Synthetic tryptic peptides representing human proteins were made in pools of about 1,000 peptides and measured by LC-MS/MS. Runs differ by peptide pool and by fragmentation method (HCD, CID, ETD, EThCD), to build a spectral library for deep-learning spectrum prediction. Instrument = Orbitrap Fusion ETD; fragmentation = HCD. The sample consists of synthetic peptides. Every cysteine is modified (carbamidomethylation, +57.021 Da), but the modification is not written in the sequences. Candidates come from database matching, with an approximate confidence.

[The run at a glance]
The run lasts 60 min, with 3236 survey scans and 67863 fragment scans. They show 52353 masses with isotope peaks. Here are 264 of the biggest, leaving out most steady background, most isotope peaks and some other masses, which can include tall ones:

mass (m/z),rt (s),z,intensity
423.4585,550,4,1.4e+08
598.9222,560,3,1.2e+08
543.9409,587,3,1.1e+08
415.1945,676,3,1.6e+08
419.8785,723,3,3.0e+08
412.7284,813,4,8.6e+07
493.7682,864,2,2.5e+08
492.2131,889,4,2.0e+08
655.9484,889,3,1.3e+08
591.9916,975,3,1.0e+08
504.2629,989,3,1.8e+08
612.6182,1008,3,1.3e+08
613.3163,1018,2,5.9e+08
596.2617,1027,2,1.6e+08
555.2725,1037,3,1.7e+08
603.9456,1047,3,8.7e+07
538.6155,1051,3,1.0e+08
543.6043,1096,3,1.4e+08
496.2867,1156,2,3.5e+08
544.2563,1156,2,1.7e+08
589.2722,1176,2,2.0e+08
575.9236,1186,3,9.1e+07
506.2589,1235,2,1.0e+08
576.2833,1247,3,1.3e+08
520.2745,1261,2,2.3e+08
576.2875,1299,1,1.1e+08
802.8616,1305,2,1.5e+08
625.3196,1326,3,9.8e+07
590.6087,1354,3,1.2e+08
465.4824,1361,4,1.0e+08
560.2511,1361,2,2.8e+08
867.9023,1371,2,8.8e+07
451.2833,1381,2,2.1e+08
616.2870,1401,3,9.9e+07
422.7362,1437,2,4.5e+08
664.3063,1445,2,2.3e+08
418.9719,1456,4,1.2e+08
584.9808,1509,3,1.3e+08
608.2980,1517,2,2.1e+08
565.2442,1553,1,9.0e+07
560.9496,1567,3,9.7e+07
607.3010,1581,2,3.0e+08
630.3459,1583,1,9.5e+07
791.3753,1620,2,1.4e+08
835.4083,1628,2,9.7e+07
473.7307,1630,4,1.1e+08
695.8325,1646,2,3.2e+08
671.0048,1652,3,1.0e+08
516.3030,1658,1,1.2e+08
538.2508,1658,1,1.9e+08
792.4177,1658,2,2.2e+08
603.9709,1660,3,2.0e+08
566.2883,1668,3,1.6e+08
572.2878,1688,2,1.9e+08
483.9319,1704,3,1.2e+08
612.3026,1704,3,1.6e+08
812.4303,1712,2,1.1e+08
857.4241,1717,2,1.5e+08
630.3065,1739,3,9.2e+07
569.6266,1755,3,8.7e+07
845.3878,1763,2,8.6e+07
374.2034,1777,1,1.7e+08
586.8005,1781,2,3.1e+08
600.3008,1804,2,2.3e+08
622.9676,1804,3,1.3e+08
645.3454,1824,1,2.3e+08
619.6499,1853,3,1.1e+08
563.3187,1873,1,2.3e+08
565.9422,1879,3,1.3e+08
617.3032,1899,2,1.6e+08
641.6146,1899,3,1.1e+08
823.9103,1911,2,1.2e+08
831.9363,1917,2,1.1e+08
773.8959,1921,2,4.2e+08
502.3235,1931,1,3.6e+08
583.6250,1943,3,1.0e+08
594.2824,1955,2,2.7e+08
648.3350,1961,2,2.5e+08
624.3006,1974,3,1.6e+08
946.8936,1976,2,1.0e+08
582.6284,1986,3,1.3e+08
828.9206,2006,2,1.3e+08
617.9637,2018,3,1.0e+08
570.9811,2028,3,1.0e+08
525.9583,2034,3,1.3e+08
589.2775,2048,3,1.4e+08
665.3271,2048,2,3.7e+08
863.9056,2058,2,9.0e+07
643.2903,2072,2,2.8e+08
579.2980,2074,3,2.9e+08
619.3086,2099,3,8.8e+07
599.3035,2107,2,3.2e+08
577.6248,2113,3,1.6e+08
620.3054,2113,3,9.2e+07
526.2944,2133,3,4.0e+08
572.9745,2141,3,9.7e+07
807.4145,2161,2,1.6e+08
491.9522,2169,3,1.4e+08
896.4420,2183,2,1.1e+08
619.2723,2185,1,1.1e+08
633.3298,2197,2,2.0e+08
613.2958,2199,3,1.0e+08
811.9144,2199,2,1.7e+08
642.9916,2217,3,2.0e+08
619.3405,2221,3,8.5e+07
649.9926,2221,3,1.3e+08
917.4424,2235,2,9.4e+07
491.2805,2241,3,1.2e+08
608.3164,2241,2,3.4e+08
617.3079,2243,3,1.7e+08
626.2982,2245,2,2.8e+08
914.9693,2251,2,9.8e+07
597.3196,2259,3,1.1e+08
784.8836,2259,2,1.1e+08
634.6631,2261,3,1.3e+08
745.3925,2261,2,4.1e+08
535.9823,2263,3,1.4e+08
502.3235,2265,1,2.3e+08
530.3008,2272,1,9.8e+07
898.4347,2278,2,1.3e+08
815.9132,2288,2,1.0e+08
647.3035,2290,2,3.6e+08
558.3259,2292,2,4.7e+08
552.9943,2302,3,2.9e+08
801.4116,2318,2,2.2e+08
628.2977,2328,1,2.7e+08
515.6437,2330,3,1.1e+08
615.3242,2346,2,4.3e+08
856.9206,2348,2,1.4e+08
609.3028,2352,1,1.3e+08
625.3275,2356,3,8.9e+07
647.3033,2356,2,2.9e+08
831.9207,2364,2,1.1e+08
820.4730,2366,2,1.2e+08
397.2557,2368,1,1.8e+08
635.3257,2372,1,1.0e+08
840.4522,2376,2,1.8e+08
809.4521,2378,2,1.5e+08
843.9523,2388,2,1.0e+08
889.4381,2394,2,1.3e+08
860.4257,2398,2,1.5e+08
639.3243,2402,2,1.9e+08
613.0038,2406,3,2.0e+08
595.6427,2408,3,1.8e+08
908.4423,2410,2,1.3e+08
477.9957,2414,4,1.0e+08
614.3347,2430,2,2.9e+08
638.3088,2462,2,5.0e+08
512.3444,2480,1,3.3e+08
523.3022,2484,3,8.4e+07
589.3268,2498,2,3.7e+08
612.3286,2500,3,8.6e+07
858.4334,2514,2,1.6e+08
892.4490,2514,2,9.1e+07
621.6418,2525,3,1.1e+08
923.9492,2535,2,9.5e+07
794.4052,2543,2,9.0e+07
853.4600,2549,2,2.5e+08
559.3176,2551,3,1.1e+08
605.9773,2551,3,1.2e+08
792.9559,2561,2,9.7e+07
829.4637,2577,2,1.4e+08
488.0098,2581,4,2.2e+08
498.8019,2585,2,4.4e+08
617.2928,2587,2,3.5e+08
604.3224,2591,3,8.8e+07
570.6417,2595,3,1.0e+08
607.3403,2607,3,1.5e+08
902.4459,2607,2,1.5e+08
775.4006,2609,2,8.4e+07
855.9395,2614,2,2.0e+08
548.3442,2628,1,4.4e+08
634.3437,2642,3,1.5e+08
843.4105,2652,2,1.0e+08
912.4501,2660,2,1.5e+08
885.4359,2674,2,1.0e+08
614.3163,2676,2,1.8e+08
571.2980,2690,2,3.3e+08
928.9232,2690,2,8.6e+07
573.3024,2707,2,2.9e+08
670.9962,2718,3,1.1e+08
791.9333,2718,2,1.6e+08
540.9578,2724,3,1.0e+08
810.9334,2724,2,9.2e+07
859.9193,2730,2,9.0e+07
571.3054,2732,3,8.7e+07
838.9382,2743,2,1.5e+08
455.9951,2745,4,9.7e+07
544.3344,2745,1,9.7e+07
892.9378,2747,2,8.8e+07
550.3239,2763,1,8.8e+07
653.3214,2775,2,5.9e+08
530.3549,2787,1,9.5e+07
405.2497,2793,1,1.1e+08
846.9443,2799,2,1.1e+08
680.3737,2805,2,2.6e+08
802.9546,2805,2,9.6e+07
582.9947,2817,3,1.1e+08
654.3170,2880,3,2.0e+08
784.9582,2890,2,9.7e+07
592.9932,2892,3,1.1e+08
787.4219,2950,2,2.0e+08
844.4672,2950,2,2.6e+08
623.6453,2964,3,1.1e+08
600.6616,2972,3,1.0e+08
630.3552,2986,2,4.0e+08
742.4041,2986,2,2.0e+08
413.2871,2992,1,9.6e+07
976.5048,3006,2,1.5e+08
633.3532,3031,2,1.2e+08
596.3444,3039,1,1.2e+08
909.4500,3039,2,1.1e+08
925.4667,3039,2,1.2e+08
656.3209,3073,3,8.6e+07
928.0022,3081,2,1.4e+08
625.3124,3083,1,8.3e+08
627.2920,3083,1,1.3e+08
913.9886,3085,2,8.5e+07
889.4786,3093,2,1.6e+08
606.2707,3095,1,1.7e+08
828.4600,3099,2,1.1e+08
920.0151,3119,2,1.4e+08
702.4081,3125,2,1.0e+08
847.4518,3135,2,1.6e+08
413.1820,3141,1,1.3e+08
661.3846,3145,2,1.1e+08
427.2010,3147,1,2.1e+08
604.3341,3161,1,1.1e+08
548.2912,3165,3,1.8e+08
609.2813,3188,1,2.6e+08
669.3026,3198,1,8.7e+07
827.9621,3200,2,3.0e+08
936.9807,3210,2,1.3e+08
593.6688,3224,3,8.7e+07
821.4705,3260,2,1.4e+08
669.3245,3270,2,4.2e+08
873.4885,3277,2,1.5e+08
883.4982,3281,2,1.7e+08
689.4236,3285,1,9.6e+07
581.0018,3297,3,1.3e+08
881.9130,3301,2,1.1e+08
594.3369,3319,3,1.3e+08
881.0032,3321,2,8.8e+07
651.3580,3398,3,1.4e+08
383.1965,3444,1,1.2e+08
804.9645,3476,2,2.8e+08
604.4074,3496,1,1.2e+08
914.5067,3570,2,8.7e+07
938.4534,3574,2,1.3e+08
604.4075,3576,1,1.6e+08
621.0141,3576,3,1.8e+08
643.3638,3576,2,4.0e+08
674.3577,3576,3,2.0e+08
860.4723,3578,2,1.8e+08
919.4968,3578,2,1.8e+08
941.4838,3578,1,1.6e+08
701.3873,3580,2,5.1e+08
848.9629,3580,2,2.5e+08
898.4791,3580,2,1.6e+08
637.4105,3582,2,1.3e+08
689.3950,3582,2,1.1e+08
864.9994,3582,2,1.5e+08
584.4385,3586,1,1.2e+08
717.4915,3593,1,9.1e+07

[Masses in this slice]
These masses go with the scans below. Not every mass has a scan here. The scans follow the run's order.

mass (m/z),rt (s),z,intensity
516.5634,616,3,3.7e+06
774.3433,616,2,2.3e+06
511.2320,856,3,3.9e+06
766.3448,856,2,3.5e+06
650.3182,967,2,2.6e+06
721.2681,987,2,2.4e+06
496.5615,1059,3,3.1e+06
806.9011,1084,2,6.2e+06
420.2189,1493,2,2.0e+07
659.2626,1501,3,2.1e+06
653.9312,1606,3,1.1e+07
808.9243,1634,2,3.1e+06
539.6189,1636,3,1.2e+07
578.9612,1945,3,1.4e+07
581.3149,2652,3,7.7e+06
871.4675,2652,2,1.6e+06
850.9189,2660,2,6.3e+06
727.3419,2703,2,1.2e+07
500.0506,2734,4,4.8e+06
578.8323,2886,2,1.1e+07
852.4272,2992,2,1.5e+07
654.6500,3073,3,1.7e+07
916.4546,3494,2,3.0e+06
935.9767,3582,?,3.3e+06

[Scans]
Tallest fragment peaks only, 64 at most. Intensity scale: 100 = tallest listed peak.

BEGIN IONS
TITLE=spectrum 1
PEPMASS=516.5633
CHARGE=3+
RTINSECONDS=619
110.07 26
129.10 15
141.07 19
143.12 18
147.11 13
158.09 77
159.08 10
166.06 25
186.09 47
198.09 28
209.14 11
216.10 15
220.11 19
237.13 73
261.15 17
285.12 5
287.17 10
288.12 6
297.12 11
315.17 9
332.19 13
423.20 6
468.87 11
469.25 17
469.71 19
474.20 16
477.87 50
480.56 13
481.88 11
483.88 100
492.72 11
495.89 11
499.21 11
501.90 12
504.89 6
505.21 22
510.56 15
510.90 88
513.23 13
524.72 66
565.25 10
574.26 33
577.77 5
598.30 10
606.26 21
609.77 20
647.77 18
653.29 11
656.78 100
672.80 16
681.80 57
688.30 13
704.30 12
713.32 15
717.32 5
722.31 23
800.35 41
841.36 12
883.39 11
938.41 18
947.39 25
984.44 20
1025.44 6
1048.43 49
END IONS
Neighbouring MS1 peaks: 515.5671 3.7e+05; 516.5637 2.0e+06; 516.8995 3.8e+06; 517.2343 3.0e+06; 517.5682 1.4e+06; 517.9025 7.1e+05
Interpreted peaks: 147.11 (y1 +K); 261.15 (y2 +N); 332.19 (y3 +A); 469.25 (y4 +H); 598.30 (y5 +E); 713.32 (y6 +D); 800.35 (y7 +S); 947.39 (y8 +M[+15.9949]); 474.20 (y8++); 1048.43 (y9 +T); 524.72 (y9++); 574.26 (y10++ +V); 609.77 (y11++ +A); 653.29 (y12++ +S); 681.80 (y13++ +G); 717.32 (y14++ +A); 186.09 (b2 +NA); 129.10 (y1-H2O); 315.17 (y3-NH3); 883.39 (y8-CH4SO); 984.44 (y9-CH4SO); 492.72 (y9-CH4SO++); 565.25 (y10-H2O++); 577.77 (y11-CH4SO++); 672.80 (y13-H2O++); 158.09 (a2); 510.56 (precursor-H2O+++); 510.90 (precursor-NH3+++); 141.07 (int(SA-H2O)); 159.08 (int(SA)); 198.09 (int(AGS-H2O)); 216.10 (int(AGS)); 110.07 (Imm-H)
Interpretation: NAGSAVTM[+15.9949]SDEHANK (confidence 99%)

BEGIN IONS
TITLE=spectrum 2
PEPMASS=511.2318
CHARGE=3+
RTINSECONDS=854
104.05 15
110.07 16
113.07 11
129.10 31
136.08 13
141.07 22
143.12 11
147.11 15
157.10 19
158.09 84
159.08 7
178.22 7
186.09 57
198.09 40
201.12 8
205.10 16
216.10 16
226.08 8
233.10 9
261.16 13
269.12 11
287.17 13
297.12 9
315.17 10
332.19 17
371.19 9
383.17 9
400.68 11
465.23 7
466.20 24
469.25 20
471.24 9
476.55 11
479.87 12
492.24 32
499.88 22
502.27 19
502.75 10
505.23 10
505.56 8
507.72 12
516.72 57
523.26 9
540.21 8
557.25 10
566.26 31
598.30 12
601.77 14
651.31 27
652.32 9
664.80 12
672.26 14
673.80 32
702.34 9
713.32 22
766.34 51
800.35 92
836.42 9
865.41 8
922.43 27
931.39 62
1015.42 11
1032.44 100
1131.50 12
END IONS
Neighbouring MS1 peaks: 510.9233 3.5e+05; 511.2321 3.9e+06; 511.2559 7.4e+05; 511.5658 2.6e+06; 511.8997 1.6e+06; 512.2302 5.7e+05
Against scan 1, the neutral mass is about 15.99 Da lighter. Shared peaks include that scan's b2, y1, y2, y3, y4, y5, y6 and y7. Shifted by that mass, divided by the ion's charge: that scan's y8 to 931.39, y8++ to 466.20, y9 to 1032.44, y9++ to 516.72, y10++ to 566.26.
Interpreted peaks: 147.11 (y1 +K); 261.16 (y2 +N); 332.19 (y3 +A); 469.25 (y4 +H); 598.30 (y5 +E); 713.32 (y6 +D); 800.35 (y7 +S); 400.68 (y7++); 931.39 (y8 +M); 466.20 (y8++); 1032.44 (y9 +T); 516.72 (y9++); 1131.50 (y10 +V); 566.26 (y10++); 601.77 (y11++ +A); 673.80 (y13++ +GS); 186.09 (b2 +NA); 129.10 (y1-H2O); 315.17 (y3-NH3); 1015.42 (y9-NH3); 507.72 (y9-H2O++); 557.25 (y10-H2O++); 664.80 (y13-H2O++); 226.08 (b3-NH3); 383.17 (b5-H2O); 158.09 (a2); 505.23 (precursor-H2O+++); 505.56 (precursor-NH3+++); 766.34 (precursor++); 141.07 (int(SA-H2O)); 159.08 (int(SA)); 198.09 (int(AGS-H2O)); 201.12 (int(VT)); 205.10 (int(TM-CO)); 216.10 (int(AGS)); 233.10 (int(TM)); 104.05 (Imm-M); 110.07 (Imm-H)
Interpretation: NAGSAVTMSDEHANK (confidence 99%)

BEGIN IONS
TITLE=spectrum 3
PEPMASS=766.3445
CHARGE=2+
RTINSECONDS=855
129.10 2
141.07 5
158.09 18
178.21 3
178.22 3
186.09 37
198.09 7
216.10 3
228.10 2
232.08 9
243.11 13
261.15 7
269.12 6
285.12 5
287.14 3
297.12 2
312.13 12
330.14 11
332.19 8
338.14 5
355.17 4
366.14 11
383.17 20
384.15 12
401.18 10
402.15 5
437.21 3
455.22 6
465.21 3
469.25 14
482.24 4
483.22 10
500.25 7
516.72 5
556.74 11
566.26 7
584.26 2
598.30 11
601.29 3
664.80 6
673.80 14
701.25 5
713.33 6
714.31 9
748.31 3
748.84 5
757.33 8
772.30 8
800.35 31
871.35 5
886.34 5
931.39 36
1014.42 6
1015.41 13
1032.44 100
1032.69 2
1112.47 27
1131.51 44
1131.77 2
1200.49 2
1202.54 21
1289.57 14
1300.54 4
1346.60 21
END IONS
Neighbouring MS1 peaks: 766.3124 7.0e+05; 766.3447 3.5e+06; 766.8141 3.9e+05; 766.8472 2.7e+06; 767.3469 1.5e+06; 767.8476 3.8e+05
The same neutral mass as scan 2, in a different charge state and at about the same time. The peaks in common include scan 2's y6, y7, y8, y9, y9++, y10, y10++ and y13++.
Interpreted peaks: 261.15 (y2 +NK); 332.19 (y3 +A); 469.25 (y4 +H); 598.30 (y5 +E); 713.33 (y6 +D); 800.35 (y7 +S); 931.39 (y8 +M); 1032.44 (y9 +T); 516.72 (y9++); 1131.51 (y10 +V); 566.26 (y10++); 1202.54 (y11 +A); 1289.57 (y12 +S); 1346.60 (y13 +G); 673.80 (y13++); 186.09 (b2 +NA); 243.11 (b3 +G); 330.14 (b4 +S); 401.18 (b5 +A); 500.25 (b6 +V); 601.29 (b7 +T); 1200.49 (b12); 129.10 (y1-H2O); 1014.42 (y9-H2O); 1015.41 (y9-NH3); 664.80 (y13-H2O++); 312.13 (b4-H2O); 383.17 (b5-H2O); 384.15 (b5-NH3); 482.24 (b6-H2O); 483.22 (b6-NH3); 584.26 (b7-NH3); 158.09 (a2); 757.33 (precursor-H2O++); 198.09 (int(AGS-H2O)); 216.10 (int(AGS)); 287.14 (int(AGSA)); 338.14 (int(EHA))
Interpretation: NAGSAVTMSDEHANK (confidence 99%)

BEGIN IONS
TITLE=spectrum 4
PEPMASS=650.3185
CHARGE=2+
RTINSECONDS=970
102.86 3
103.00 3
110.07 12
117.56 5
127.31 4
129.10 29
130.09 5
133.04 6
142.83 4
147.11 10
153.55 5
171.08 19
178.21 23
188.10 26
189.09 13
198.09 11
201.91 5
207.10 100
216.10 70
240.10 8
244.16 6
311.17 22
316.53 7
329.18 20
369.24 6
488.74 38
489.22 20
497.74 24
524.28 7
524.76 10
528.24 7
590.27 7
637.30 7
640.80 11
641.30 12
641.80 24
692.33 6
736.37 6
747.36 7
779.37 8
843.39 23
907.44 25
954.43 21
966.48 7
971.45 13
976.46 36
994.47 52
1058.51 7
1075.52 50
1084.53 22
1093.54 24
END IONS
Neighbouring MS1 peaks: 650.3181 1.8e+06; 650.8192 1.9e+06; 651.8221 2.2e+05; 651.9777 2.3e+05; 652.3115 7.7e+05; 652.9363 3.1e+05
Interpreted peaks: 207.10 (y2 +TS); 843.39 (y9); 971.45 (y10 +Q); 1084.53 (y11 +L); 216.10 (b2 +NT); 329.18 (b3 +L); 736.37 (b7); 907.44 (b9 +GN); 994.47 (b10 +S); 497.74 (b10++); 1093.54 (b11 +V); 189.09 (y2-H2O); 954.43 (y10-NH3); 198.09 (b2-H2O); 311.17 (b3-H2O); 976.46 (b10-H2O); 488.74 (b10-H2O++); 1075.52 (b11-H2O); 188.10 (a2); 966.48 (a10); 641.80 (precursor-NH3++); 110.07 (Imm-H)
Interpretation: NTLQAAHGNSVTS (confidence 99%)

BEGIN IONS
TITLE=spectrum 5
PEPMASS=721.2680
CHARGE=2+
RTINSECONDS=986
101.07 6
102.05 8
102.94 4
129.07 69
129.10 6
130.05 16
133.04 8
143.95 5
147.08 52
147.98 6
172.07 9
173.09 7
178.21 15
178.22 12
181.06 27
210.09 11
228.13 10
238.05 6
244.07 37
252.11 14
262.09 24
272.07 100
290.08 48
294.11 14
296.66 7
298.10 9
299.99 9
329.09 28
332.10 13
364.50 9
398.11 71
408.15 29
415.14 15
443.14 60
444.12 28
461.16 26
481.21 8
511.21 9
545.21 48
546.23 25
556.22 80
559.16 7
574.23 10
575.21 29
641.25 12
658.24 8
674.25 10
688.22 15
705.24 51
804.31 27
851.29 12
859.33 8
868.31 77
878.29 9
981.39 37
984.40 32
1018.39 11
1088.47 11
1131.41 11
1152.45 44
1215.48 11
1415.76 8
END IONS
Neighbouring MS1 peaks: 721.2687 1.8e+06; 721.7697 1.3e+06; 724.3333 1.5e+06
Interpreted peaks: 147.08 (y1 +Q); 294.11 (y2 +M[+15.9949]); 408.15 (y3 +N); 545.21 (y4 +H); 705.24 (y5 +C); 868.31 (y6 +Y); 981.39 (y7 +L); 1152.45 (y9 +GN); 290.08 (b2 +EC); 574.23 (b5 +GNL); 129.07 (y1-H2O); 130.05 (y1-NH3); 481.21 (y4-CH4SO); 641.25 (y5-CH4SO); 688.22 (y5-NH3); 804.31 (y6-CH4SO); 851.29 (y6-NH3); 1088.47 (y9-CH4SO); 272.07 (b2-H2O); 329.09 (b3-H2O); 443.14 (b4-H2O); 444.12 (b4-NH3); 556.22 (b5-H2O); 102.05 (a1); 262.09 (a2); 546.23 (a5); 172.07 (int(GN)); 228.13 (int(NL)); 252.11 (int(HN)); 298.10 (int(CH)); 332.10 (int(CGN)); 461.16 (int(YCH)); 575.21 (int(YCHN)); 101.07 (Imm-Q); 133.04 (Imm-C(cam))
Interpretation: ECGNLYCHNM[+15.9949]Q (confidence 99%)

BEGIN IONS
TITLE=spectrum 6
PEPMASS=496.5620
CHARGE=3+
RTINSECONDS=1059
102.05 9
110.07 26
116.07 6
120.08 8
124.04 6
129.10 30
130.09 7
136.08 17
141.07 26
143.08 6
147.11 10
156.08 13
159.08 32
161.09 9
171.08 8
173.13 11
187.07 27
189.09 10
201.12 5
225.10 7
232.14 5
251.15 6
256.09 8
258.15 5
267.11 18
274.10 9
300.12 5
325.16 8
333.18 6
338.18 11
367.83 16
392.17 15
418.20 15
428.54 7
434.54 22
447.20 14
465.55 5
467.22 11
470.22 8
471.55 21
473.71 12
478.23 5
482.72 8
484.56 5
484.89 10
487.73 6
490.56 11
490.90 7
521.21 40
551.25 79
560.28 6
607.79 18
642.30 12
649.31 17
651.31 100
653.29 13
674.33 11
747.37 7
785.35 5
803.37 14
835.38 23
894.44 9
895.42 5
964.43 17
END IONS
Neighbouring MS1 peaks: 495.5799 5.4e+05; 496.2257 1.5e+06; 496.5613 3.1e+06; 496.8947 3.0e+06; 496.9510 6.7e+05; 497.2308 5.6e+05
Interpreted peaks: 232.14 (y2 +GR); 392.17 (y3 +C); 521.21 (y4 +E); 649.31 (y5 +K); 325.16 (y5++); 835.38 (y6 +W); 418.20 (y6++); 964.43 (y7 +E); 482.72 (y7++); 551.25 (y8++ +H); 607.79 (y9++ +L); 651.31 (y10++ +S); 434.54 (y10+++); 187.07 (b2 +GE); 274.10 (b3 +S); 653.29 (b6 +LHE); 473.71 (y7-H2O++); 642.30 (y10-H2O++); 256.09 (b3-H2O); 159.08 (a2); 490.56 (precursor-H2O+++); 173.13 (int(SL-CO)); 201.12 (int(SL)); 251.15 (int(LH)); 258.15 (int(KE)); 267.11 (int(HE)); 338.18 (int(SLH)); 467.22 (int(ESLH)); 102.05 (Imm-E); 110.07 (Imm-H); 490.90 (precursor-H2O+++ M+1)
Interpretation: GESLHEWKECGR (confidence 99%)

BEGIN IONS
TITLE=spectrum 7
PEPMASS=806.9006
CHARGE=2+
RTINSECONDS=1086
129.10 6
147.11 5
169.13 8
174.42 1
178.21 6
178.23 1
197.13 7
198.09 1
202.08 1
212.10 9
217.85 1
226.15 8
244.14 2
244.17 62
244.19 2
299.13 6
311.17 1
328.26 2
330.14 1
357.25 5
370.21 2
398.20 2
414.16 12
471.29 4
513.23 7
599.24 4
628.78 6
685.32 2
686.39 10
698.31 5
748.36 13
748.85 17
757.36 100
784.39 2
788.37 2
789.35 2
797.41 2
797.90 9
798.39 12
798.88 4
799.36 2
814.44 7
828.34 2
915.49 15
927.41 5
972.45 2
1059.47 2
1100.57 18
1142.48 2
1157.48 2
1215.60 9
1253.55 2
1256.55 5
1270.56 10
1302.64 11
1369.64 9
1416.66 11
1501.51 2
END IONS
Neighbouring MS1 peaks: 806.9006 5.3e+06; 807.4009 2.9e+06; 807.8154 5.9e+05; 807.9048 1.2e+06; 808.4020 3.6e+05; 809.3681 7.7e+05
Interpreted peaks: 147.11 (y1 +K); 244.17 (y2 +P); 357.25 (y3 +L); 471.29 (y4 +N); 686.39 (y6 +SQ); 814.44 (y7 +Q); 915.49 (y8 +T); 1100.57 (y10 +GQ); 1215.60 (y11 +D); 1302.64 (y12 +S); 1416.66 (y13 +N); 757.36 (y14++ +P); 197.13 (b2 +VP); 311.17 (b3 +N); 398.20 (b4 +S); 513.23 (b5 +D); 698.31 (b7 +GQ); 799.36 (b8 +T); 927.41 (b9 +Q); 1256.55 (b12 +SQN); 1369.64 (b13 +L); 129.10 (y1-H2O); 226.15 (y2-H2O); 797.41 (y7-NH3); 748.36 (y14-H2O++); 748.85 (y14-NH3++); 169.13 (a2); 370.21 (a4); 797.90 (precursor-H2O++); 798.39 (precursor-NH3++); 202.08 (int(NS)); 212.10 (int(PN)); 299.13 (int(PNS)); 330.14 (int(SQN)); 414.16 (int(PNSD)); 599.24 (int(PNSDGQ))
Interpretation: VPNSDGQTQSQNLPK (confidence 99%)

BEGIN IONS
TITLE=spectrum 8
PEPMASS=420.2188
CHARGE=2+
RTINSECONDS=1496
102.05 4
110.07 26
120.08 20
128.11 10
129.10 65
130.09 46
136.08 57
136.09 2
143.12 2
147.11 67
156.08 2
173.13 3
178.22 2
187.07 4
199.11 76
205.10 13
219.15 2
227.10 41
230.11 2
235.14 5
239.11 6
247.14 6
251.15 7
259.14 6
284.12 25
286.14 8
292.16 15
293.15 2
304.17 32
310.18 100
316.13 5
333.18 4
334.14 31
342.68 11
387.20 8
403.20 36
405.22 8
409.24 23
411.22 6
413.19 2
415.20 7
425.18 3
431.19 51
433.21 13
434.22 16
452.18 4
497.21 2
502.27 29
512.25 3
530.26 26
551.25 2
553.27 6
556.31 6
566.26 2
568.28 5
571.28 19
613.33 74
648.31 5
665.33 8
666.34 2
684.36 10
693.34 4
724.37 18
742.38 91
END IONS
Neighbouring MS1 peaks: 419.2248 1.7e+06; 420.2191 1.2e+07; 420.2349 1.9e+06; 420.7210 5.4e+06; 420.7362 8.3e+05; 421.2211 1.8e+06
Interpreted peaks: 147.11 (y1 +K); 310.18 (y2 +Y); 409.24 (y3 +V); 556.31 (y4 +F); 613.33 (y5 +G); 742.38 (y6 +E); 227.10 (b2 +PE); 284.12 (b3 +G); 431.19 (b4 +F); 530.26 (b5 +V); 129.10 (y1-H2O); 130.09 (y1-NH3); 292.16 (y2-H2O); 293.15 (y2-NH3); 724.37 (y6-H2O); 512.25 (b5-H2O); 199.11 (a2); 403.20 (a4); 502.27 (a5); 187.07 (int(EG)); 205.10 (int(GF)); 219.15 (int(FV-CO)); 247.14 (int(FV)); 304.17 (int(GFV)); 316.13 (int(EGF-H2O)); 334.14 (int(EGF)); 433.21 (int(EGFV)); 102.05 (Imm-E); 120.08 (Imm-F); 136.08 (Imm-Y)
Interpretation: PEGFVYK (confidence 99%)

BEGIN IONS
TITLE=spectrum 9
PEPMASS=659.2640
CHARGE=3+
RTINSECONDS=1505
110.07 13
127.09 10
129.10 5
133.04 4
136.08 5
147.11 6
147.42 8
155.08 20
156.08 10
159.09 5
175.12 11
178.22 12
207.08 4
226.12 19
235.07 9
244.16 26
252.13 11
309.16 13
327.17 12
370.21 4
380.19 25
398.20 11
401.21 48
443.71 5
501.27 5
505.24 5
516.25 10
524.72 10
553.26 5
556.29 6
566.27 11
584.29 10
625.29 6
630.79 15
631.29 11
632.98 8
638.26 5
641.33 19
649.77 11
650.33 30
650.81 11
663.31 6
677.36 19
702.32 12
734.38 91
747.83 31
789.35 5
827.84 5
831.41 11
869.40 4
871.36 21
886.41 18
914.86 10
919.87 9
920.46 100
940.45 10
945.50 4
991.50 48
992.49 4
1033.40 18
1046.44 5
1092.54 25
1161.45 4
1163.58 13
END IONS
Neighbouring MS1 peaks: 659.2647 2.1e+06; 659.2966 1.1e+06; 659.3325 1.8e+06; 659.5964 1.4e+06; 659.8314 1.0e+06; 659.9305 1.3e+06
Interpreted peaks: 175.12 (y1 +R); 401.21 (y3 +PE); 516.25 (y4 +D); 702.32 (y5 +W); 789.35 (y6 +S); 886.41 (y7 +P); 443.71 (y7++); 1046.44 (y8 +C); 1161.45 (y9 +D); 649.77 (y10++ +H); 747.83 (y12++ +PV); 827.84 (y13++ +C); 871.36 (y14++ +S); 914.86 (y15++ +S); 235.07 (b2 +M[+15.9949]S); 869.40 (y7-NH3); 207.08 (a2); 110.07 (Imm-H); 133.04 (Imm-C(cam)); 159.09 (Imm-W)
Interpretation: M[+15.9949]SSCPVHDCPSWDPER (confidence 99%)

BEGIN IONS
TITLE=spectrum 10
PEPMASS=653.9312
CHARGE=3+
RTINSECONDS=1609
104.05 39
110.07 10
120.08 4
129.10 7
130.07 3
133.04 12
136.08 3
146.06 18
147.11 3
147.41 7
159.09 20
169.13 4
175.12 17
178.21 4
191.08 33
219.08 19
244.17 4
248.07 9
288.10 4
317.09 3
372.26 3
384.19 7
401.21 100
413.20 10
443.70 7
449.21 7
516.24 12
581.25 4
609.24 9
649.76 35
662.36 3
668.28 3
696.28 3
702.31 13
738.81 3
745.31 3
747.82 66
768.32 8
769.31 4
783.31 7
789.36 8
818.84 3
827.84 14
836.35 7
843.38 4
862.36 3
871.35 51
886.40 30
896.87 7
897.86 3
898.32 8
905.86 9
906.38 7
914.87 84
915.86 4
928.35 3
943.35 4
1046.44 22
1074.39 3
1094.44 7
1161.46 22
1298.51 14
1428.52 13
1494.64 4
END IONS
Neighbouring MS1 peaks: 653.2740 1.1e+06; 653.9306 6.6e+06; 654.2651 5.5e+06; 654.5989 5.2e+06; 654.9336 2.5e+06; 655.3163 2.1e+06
Against scan 9, the neutral mass is about 16.00 Da lighter. Recurring here: scan 9's y7++, y8, y9, y10++, y12++, y13++, y14++ and y15++. Moved by the same mass: scan 9's b2 to 219.08.
Interpreted peaks: 175.12 (y1 +R); 401.21 (y3 +PE); 516.24 (y4 +D); 702.31 (y5 +W); 789.36 (y6 +S); 886.40 (y7 +P); 443.70 (y7++); 1046.44 (y8 +C); 1161.46 (y9 +D); 1298.51 (y10 +H); 649.76 (y10++); 1494.64 (y12 +PV); 747.82 (y12++); 827.84 (y13++ +C); 871.35 (y14++ +S); 914.87 (y15++ +S); 219.08 (b2 +MS); 1074.39 (b9); 384.19 (y3-NH3); 738.81 (y12-H2O++); 818.84 (y13-H2O++); 905.86 (y15-H2O++); 288.10 (b3-H2O); 191.08 (a2); 248.07 (int(SC)); 449.21 (int(PVHD)); 609.24 (int(PVHDC)); 104.05 (Imm-M); 110.07 (Imm-H); 133.04 (Imm-C(cam)); 159.09 (Imm-W); 906.38 (y15-H2O++ M+1)
Interpretation: MSSCPVHDCPSWDPER (confidence 99%)

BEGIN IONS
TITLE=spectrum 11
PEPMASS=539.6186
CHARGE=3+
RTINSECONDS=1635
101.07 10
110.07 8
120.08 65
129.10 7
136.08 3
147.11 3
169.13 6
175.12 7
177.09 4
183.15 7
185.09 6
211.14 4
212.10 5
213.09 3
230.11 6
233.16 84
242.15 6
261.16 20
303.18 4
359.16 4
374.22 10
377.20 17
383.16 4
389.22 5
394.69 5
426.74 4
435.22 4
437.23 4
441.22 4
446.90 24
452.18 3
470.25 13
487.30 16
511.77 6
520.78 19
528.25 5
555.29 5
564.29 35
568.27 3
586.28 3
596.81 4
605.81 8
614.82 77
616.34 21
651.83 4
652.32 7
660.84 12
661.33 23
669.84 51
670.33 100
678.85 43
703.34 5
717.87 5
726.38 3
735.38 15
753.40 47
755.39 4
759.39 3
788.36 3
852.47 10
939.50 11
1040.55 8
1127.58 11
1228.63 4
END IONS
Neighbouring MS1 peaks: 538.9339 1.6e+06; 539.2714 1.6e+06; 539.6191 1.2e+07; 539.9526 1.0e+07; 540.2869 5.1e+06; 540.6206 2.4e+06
Interpreted peaks: 175.12 (y1 +R); 303.18 (y2 +Q); 374.22 (y3 +A); 487.30 (y4 +L); 616.34 (y5 +E); 753.40 (y6 +H); 377.20 (y6++); 852.47 (y7 +V); 426.74 (y7++); 939.50 (y8 +S); 470.25 (y8++); 1040.55 (y9 +T); 520.78 (y9++); 1127.58 (y10 +S); 564.29 (y10++); 1228.63 (y11 +T); 614.82 (y11++); 678.85 (y12++ +Q); 735.38 (y13++ +L); 261.16 (b2 +FL); 389.22 (b3 +Q); 511.77 (y9-H2O++); 555.29 (y10-H2O++); 605.81 (y11-H2O++); 669.84 (y12-H2O++); 670.33 (y12-NH3++); 726.38 (y13-H2O++); 233.16 (a2); 212.10 (int(QT-H2O)); 230.11 (int(QT)); 242.15 (int(LQ)); 101.07 (Imm-Q); 110.07 (Imm-H); 120.08 (Imm-F)
Interpretation: FLQTSTSVHELAQR (confidence 99%)

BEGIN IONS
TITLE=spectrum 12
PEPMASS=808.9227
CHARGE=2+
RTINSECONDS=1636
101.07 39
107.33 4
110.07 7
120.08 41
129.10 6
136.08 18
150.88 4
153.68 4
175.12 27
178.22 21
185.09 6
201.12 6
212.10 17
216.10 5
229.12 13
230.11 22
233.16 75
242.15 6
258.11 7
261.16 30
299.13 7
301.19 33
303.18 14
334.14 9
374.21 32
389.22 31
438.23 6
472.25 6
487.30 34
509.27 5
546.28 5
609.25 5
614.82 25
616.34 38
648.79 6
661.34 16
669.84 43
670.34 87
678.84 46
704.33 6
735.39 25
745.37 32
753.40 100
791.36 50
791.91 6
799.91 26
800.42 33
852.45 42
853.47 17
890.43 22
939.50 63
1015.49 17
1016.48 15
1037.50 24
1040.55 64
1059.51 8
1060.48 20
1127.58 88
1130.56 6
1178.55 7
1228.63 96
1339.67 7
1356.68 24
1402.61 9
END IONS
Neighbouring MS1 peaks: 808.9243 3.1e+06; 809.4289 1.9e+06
Same neutral mass as scan 11, at another charge and at about the same time. Recurring here: that scan's y6, y8, y9, y10, y11, y11++, y12++ and y13++.
Interpreted peaks: 175.12 (y1 +R); 303.18 (y2 +Q); 374.21 (y3 +A); 487.30 (y4 +L); 616.34 (y5 +E); 753.40 (y6 +H); 939.50 (y8 +SV); 1040.55 (y9 +T); 1127.58 (y10 +S); 1228.63 (y11 +T); 614.82 (y11++); 1356.68 (y12 +Q); 678.84 (y12++); 735.39 (y13++ +L); 261.16 (b2 +FL); 389.22 (b3 +Q); 1130.56 (b10); 1339.67 (y12-NH3); 669.84 (y12-H2O++); 670.34 (y12-NH3++); 472.25 (b4-H2O); 233.16 (a2); 799.91 (precursor-H2O++); 800.42 (precursor-NH3++); 212.10 (int(QT-H2O)); 230.11 (int(QT)); 242.15 (int(LQ)); 101.07 (Imm-Q); 110.07 (Imm-H); 120.08 (Imm-F)
Interpretation: FLQTSTSVHELAQR (confidence 99%)

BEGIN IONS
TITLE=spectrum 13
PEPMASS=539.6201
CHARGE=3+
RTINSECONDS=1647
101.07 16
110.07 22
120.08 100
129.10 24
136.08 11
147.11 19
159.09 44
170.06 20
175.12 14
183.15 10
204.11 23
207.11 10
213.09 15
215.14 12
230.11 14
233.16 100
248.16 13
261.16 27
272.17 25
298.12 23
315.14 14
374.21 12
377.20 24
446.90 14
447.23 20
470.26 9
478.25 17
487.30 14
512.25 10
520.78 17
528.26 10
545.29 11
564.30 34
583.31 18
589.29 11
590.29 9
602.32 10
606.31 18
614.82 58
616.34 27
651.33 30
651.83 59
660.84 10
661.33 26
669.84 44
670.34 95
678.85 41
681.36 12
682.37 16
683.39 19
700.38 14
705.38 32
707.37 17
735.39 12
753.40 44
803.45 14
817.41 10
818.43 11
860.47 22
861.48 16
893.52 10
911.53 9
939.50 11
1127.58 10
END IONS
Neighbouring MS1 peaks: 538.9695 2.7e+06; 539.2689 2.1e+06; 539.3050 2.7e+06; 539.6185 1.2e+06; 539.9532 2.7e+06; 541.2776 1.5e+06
Same precursor as scan 11 and at about the same time. The peaks in common include scan 11's y8, y8++, y9++, y10, y10++, y11++, y12++ and y13++.
Interpreted peaks: 175.12 (y1 +R); 374.21 (y3 +AQ); 487.30 (y4 +L); 616.34 (y5 +E); 753.40 (y6 +H); 377.20 (y6++); 939.50 (y8 +SV); 470.26 (y8++); 520.78 (y9++ +T); 1127.58 (y10 +S); 564.30 (y10++); 614.82 (y11++ +T); 678.85 (y12++ +Q); 735.39 (y13++ +L); 261.16 (b2 +FL); 606.31 (y11-NH3++); 669.84 (y12-H2O++); 670.34 (y12-NH3++); 233.16 (a2); 230.11 (int(QT)); 101.07 (Imm-Q); 110.07 (Imm-H); 120.08 (Imm-F)
Interpretation: FLQTSTSVHELAQR (confidence 99%)

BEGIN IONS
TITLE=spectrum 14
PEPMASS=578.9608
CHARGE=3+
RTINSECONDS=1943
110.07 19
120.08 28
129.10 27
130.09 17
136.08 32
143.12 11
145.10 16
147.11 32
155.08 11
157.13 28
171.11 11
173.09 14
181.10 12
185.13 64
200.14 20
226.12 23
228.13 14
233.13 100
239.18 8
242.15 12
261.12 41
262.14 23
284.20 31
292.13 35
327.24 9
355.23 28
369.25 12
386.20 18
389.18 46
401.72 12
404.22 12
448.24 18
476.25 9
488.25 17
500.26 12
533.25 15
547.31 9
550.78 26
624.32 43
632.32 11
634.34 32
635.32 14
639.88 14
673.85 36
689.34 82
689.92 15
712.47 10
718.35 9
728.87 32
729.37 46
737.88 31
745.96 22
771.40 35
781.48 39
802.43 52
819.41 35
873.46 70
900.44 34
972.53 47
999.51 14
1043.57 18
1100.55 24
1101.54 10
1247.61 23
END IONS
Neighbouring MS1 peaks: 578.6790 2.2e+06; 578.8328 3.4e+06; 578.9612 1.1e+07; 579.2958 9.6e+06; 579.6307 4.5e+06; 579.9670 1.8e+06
Interpreted peaks: 147.11 (y1 +K); 262.14 (y2 +D); 448.24 (y4 +SV); 547.31 (y5 +V); 634.34 (y6 +S); 771.40 (y7 +H); 386.20 (y7++); 900.44 (y8 +E); 999.51 (y9 +V); 500.26 (y9++); 1100.55 (y10 +T); 550.78 (y10++); 1247.61 (y11 +F); 624.32 (y11++); 673.85 (y12++ +V); 737.88 (y13++ +Q); 819.41 (y14++ +Y); 261.12 (b2 +PY); 389.18 (b3 +Q); 488.25 (b4 +V); 635.32 (b5 +F); 1101.54 (b9); 129.10 (y1-H2O); 130.09 (y1-NH3); 729.37 (y13-NH3++); 718.35 (b6-H2O); 233.13 (a2); 200.14 (int(QV-CO)); 228.13 (int(QV)); 292.13 (int(YQ)); 476.25 (int(QVFT)); 110.07 (Imm-H); 120.08 (Imm-F); 136.08 (Imm-Y)
Interpretation: PYQVFTVEHSVSVDK (confidence 99%)

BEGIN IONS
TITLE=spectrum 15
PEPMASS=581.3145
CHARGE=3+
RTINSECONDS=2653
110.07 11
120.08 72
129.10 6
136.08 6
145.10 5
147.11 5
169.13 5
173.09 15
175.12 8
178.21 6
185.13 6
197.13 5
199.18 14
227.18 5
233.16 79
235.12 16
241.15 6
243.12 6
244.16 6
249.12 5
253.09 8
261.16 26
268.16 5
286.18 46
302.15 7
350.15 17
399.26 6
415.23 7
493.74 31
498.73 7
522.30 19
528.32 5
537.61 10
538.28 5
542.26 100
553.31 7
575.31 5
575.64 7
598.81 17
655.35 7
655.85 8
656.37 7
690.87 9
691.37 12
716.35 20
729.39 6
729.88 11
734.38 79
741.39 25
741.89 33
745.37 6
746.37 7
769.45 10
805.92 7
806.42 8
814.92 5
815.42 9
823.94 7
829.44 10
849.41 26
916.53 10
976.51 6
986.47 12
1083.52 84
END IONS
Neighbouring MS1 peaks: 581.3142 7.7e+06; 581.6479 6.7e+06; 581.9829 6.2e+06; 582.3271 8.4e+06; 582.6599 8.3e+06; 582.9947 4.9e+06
Interpreted peaks: 175.12 (y1 +R); 522.30 (y4 +LAY); 734.38 (y6 +PD); 849.41 (y7 +D); 986.47 (y8 +H); 493.74 (y8++); 1083.52 (y9 +P); 542.26 (y9++); 598.81 (y10++ +L); 655.35 (y11++ +L); 690.87 (y12++ +A); 741.39 (y13++ +T); 814.92 (y14++ +F); 261.16 (b2 +LF); 553.31 (b10++); 805.92 (y14-H2O++); 528.32 (b5-H2O); 233.16 (a2); 575.31 (precursor-H2O+++); 575.64 (precursor-NH3+++); 145.10 (int(TA-CO)); 173.09 (int(TA)); 185.13 (int(AL)); 199.18 (int(LL-CO)); 227.18 (int(LL)); 235.12 (int(PH)); 249.12 (int(FT)); 253.09 (int(HD)); 268.16 (int(TAL-H2O)); 286.18 (int(TAL)); 350.15 (int(PHD)); 399.26 (int(TALL)); 110.07 (Imm-H); 120.08 (Imm-F); 136.08 (Imm-Y); 655.85 (y11++ M+1); 691.37 (y12++ M+1); 741.89 (y13++ M+1); 806.42 (y14-H2O++ M+1); 815.42 (y14++ M+1)
Interpretation: LFTALLPHDPDLAYR (confidence 99%)

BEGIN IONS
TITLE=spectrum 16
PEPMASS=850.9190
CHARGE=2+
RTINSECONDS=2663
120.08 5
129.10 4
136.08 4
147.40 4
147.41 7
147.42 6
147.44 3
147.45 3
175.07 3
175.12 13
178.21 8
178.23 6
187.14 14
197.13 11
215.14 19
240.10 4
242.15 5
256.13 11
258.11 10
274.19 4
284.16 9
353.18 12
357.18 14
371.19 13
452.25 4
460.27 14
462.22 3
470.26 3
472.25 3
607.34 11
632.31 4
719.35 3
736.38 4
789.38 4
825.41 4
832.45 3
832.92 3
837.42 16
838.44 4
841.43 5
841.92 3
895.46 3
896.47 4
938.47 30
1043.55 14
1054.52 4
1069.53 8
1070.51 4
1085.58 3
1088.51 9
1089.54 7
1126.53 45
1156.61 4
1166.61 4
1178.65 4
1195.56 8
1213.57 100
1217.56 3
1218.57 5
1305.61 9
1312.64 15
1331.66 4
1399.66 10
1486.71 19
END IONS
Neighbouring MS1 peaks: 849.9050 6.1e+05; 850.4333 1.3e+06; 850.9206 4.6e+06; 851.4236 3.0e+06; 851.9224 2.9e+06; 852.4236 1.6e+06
Interpreted peaks: 175.12 (y1 +R); 274.19 (y2 +V); 460.27 (y3 +W); 607.34 (y4 +F); 736.38 (y5 +E); 837.42 (y6 +T); 938.47 (y7 +T); 1126.53 (y9 +GM); 1213.57 (y10 +S); 1312.64 (y11 +V); 1399.66 (y12 +S); 1486.71 (y13 +S); 215.14 (b2 +IT); 719.35 (y5-NH3); 1195.56 (y10-H2O); 197.13 (b2-H2O); 284.16 (b3-H2O); 371.19 (b4-H2O); 470.26 (b5-H2O); 187.14 (a2); 841.92 (precursor-H2O++); 175.07 (int(SS)); 120.08 (Imm-F)
Interpretation: ITSSVSGMTTEFWVR (confidence 99%)

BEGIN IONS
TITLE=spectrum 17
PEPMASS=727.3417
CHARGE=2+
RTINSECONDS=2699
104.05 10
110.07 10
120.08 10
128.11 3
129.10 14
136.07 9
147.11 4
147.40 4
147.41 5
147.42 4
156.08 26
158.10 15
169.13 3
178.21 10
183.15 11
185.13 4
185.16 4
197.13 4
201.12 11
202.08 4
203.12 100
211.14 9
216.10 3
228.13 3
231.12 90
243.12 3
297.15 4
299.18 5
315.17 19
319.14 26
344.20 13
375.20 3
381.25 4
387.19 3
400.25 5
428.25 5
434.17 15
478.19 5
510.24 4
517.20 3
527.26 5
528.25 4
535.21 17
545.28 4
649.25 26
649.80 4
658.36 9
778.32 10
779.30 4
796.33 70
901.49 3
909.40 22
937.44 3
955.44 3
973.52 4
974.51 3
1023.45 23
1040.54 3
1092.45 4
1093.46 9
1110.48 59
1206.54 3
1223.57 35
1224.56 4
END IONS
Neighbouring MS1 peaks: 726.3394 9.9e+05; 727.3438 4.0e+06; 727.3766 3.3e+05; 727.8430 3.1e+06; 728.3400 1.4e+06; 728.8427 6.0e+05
Interpreted peaks: 156.08 (y1 +H); 319.14 (y2 +Y); 434.17 (y3 +D); 535.21 (y4 +T); 649.25 (y5 +N); 796.33 (y6 +F); 909.40 (y7 +I); 1023.45 (y8 +N); 1110.48 (y9 +S); 1223.57 (y10 +I); 231.12 (b2 +MV); 344.20 (b3 +I); 545.28 (b5 +SN); 658.36 (b6 +I); 517.20 (y4-H2O); 778.32 (y6-H2O); 779.30 (y6-NH3); 1093.46 (y9-NH3); 1206.54 (y10-NH3); 527.26 (b5-H2O); 528.25 (b5-NH3); 203.12 (a2); 201.12 (int(IS)); 202.08 (int(SN)); 216.10 (int(NT)); 228.13 (int(NI)); 297.15 (int(ISN-H2O)); 315.17 (int(ISN)); 375.20 (int(NIF)); 428.25 (int(ISNI)); 478.19 (int(FNTD)); 104.05 (Imm-M); 110.07 (Imm-H); 120.08 (Imm-F); 136.07 (Imm-Y); 1224.56 (y10 M+1)
Interpretation: MVISNIFNTDYH (confidence 99%)

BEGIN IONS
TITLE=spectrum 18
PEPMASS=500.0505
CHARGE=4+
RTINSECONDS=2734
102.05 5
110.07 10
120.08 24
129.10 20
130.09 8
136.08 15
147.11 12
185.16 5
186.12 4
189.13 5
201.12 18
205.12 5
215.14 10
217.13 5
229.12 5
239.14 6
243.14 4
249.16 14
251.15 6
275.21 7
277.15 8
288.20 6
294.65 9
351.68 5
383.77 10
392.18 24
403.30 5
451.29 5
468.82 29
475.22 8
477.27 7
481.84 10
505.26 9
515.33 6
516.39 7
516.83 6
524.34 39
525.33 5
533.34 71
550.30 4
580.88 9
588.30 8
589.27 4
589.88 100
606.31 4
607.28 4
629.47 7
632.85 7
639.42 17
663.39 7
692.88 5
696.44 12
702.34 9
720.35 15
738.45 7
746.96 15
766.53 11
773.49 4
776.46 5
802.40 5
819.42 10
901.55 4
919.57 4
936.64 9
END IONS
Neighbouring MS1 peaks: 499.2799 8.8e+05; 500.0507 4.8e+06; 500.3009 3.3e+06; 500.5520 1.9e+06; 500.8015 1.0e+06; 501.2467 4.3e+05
Interpreted peaks: 147.11 (y1 +K); 275.21 (y2 +K); 403.30 (y3 +K); 516.39 (y4 +I); 629.47 (y5 +L); 766.53 (y6 +H); 383.77 (y6++); 936.64 (y8 +GI); 468.82 (y8++); 533.34 (y9++ +E); 589.88 (y10++ +L); 639.42 (y11++ +V); 696.44 (y12++ +N); 746.96 (y13++ +T); 277.15 (b2 +IY); 392.18 (b3 +D); 505.26 (b4 +I); 606.31 (b5 +T); 720.35 (b6 +N); 819.42 (b7 +V); 129.10 (y1-H2O); 130.09 (y1-NH3); 524.34 (y9-H2O++); 580.88 (y10-H2O++); 738.45 (y13-NH3++); 588.30 (b5-H2O); 702.34 (b6-H2O); 802.40 (b7-NH3); 249.16 (a2); 477.27 (a4); 201.12 (int(DI-CO)); 215.14 (int(IT)); 229.12 (int(DI)); 243.14 (int(LE)); 251.15 (int(IH)); 102.05 (Imm-E); 110.07 (Imm-H); 136.08 (Imm-Y)
Interpretation: IYDITNVLEGIHLIKKK (confidence 99%)

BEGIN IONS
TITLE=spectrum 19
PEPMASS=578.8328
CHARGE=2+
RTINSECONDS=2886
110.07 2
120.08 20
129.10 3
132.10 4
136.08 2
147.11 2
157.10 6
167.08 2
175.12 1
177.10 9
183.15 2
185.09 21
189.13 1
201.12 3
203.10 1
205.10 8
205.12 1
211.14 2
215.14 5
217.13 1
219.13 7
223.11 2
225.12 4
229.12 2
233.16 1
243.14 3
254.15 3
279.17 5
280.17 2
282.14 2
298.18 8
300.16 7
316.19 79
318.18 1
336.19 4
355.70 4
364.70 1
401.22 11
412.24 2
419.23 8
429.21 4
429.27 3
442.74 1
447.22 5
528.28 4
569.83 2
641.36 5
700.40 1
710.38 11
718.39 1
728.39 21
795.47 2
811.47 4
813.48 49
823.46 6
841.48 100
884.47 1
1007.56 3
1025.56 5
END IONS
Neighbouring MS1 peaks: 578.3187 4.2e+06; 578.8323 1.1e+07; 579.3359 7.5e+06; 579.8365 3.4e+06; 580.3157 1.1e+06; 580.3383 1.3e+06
Interpreted peaks: 132.10 (y1 +L); 219.13 (y2 +S); 316.19 (y3 +P); 429.27 (y4 +L); 528.28 (b4); 641.36 (b5 +L); 728.39 (b6 +S); 364.70 (b6++); 841.48 (b7 +L); 1025.56 (b9 +PS); 201.12 (y2-H2O); 298.18 (y3-H2O); 710.38 (b6-H2O); 355.70 (b6-H2O++); 823.46 (b7-H2O); 412.24 (b7-H2O++); 1007.56 (b9-H2O); 700.40 (a6); 813.48 (a7); 569.83 (precursor-H2O++); 157.10 (int(PS-CO)); 167.08 (int(PS-H2O)); 183.15 (int(LP-CO)); 185.09 (int(PS)); 211.14 (int(LP)); 215.14 (int(EL-CO)); 225.12 (int(EL-H2O)); 243.14 (int(EL))
Interpretation: RELELSLPSL (confidence 98%)

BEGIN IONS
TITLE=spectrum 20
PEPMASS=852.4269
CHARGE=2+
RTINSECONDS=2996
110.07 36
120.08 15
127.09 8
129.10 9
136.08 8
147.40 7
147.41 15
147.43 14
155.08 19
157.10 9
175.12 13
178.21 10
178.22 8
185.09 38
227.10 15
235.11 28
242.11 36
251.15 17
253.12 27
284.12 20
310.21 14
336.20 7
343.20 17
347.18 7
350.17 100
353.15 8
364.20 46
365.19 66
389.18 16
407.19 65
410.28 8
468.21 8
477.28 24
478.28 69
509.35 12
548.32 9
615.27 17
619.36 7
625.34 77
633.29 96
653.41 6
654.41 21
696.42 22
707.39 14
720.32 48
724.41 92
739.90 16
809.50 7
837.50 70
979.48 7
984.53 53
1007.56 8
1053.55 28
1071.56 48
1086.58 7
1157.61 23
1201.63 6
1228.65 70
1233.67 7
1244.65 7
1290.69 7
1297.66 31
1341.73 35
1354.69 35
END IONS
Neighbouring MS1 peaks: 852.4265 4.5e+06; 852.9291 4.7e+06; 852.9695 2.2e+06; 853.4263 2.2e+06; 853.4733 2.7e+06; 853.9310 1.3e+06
Interpreted peaks: 253.12 (y2 +SF); 350.17 (y3 +P); 407.19 (y4 +G); 633.29 (y6 +PE); 720.32 (y7 +S); 365.19 (b3 +NLH); 478.28 (b4 +I); 625.34 (b5 +F); 724.41 (b6 +V); 837.50 (b7 +I); 984.53 (b8 +M[+15.9949]); 1071.56 (b9 +S); 1297.66 (b11 +PE); 1354.69 (b12 +G); 235.11 (y2-H2O); 389.18 (y4-H2O); 615.27 (y6-H2O); 347.18 (b3-H2O); 1007.56 (b9-CH4SO); 1053.55 (b9-H2O); 1233.67 (b11-CH4SO); 1290.69 (b12-CH4SO); 696.42 (a6); 809.50 (a7); 127.09 (int(GP-CO)); 155.08 (int(GP)); 157.10 (int(SP-CO)); 185.09 (int(SP)); 227.10 (int(PE)); 242.11 (int(GPS)); 251.15 (int(LH)); 284.12 (int(PEG)); 468.21 (int(PEGPS)); 110.07 (Imm-H); 120.08 (Imm-F)
Interpretation: NLHIFVIM[+15.9949]SPEGPSF (confidence 99%)

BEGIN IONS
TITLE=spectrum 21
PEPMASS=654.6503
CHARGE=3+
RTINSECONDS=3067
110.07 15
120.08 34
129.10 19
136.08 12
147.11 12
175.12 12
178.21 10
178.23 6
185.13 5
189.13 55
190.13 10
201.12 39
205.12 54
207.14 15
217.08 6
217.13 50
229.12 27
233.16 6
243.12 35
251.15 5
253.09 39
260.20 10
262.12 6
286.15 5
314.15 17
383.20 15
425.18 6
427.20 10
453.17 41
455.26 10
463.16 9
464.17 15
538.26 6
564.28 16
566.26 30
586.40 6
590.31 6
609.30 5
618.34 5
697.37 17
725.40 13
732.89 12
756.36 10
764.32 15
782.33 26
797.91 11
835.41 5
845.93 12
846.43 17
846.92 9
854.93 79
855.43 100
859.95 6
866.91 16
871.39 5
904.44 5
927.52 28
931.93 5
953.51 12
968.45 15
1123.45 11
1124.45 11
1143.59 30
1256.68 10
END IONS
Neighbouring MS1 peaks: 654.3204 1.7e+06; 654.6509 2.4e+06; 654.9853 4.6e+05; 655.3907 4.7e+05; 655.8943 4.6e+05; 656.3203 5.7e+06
Interpreted peaks: 147.11 (y1 +K); 260.20 (y2 +L); 609.30 (y5 +SM[+15.9949]D); 756.36 (y6 +F); 871.39 (y7 +D); 968.45 (y8 +P); 866.91 (y14++); 229.12 (b2 +VE); 846.43 (b7); 129.10 (y1-H2O); 427.20 (y7-H2O++); 904.44 (y8-CH4SO); 201.12 (a2); 120.08 (Imm-F)
Interpretation: VEFNLKDFPDFSM[+15.9949]DLK as its M+1 isotope (confidence 90%)

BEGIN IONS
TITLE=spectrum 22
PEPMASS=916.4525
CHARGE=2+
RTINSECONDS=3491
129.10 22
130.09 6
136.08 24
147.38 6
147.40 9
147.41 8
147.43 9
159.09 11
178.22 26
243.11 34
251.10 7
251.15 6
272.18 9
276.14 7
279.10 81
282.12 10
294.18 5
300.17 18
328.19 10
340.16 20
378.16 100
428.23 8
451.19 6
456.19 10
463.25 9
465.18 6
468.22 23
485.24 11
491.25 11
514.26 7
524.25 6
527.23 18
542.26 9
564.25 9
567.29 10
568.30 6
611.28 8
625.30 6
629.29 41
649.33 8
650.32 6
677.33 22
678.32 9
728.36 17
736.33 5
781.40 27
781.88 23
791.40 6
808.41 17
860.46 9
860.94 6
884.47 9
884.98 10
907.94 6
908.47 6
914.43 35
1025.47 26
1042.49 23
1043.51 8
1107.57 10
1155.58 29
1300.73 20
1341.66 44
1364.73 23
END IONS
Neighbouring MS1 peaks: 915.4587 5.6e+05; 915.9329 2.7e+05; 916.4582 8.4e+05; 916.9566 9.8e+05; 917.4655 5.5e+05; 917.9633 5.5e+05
Interpreted peaks: 485.24 (y4); 542.26 (y5 +G); 629.29 (y6 +S); 728.36 (y7 +V); 914.43 (y8 +W); 1042.49 (y9 +Q); 1155.58 (y10 +I); 1341.66 (y11 +W); 279.10 (b2 +YD); 378.16 (b3 +V); 491.25 (b4 +I); 677.33 (b5 +W); 611.28 (y6-H2O); 1025.47 (y9-NH3); 251.10 (a2); 463.25 (a4); 649.33 (a5); 907.94 (precursor-NH3++); 251.15 (int(HL)); 272.18 (int(IW-CO)); 282.12 (int(SGH)); 300.17 (int(IW)); 328.19 (int(DVI)); 428.23 (int(WIQ)); 514.26 (int(DVIW)); 136.08 (Imm-Y); 159.09 (Imm-W); 1043.51 (y9 M+1)
Interpretation: YDVIWIQWVSGHLTD (confidence 99%)

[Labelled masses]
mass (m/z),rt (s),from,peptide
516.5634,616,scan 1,NAGSAVTM[+15.9949]SDEHANK
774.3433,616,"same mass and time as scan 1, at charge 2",NAGSAVTM[+15.9949]SDEHANK
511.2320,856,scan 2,NAGSAVTMSDEHANK
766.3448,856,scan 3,NAGSAVTMSDEHANK
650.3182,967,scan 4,NTLQAAHGNSVTS
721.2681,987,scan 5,ECGNLYCHNM[+15.9949]Q
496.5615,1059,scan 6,GESLHEWKECGR
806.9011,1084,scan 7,VPNSDGQTQSQNLPK
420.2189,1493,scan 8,PEGFVYK
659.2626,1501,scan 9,M[+15.9949]SSCPVHDCPSWDPER
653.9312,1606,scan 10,MSSCPVHDCPSWDPER
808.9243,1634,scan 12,FLQTSTSVHELAQR
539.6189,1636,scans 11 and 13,FLQTSTSVHELAQR
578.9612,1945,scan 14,PYQVFTVEHSVSVDK
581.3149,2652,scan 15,LFTALLPHDPDLAYR
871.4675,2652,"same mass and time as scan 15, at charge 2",LFTALLPHDPDLAYR
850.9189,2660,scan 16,ITSSVSGMTTEFWVR
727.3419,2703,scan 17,MVISNIFNTDYH
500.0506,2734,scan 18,IYDITNVLEGIHLIKKK
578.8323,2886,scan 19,RELELSLPSL
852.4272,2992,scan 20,NLHIFVIM[+15.9949]SPEGPSF
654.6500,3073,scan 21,VEFNLKDFPDFSM[+15.9949]DLK as its M+1 isotope
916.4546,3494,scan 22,YDVIWIQWVSGHLTD
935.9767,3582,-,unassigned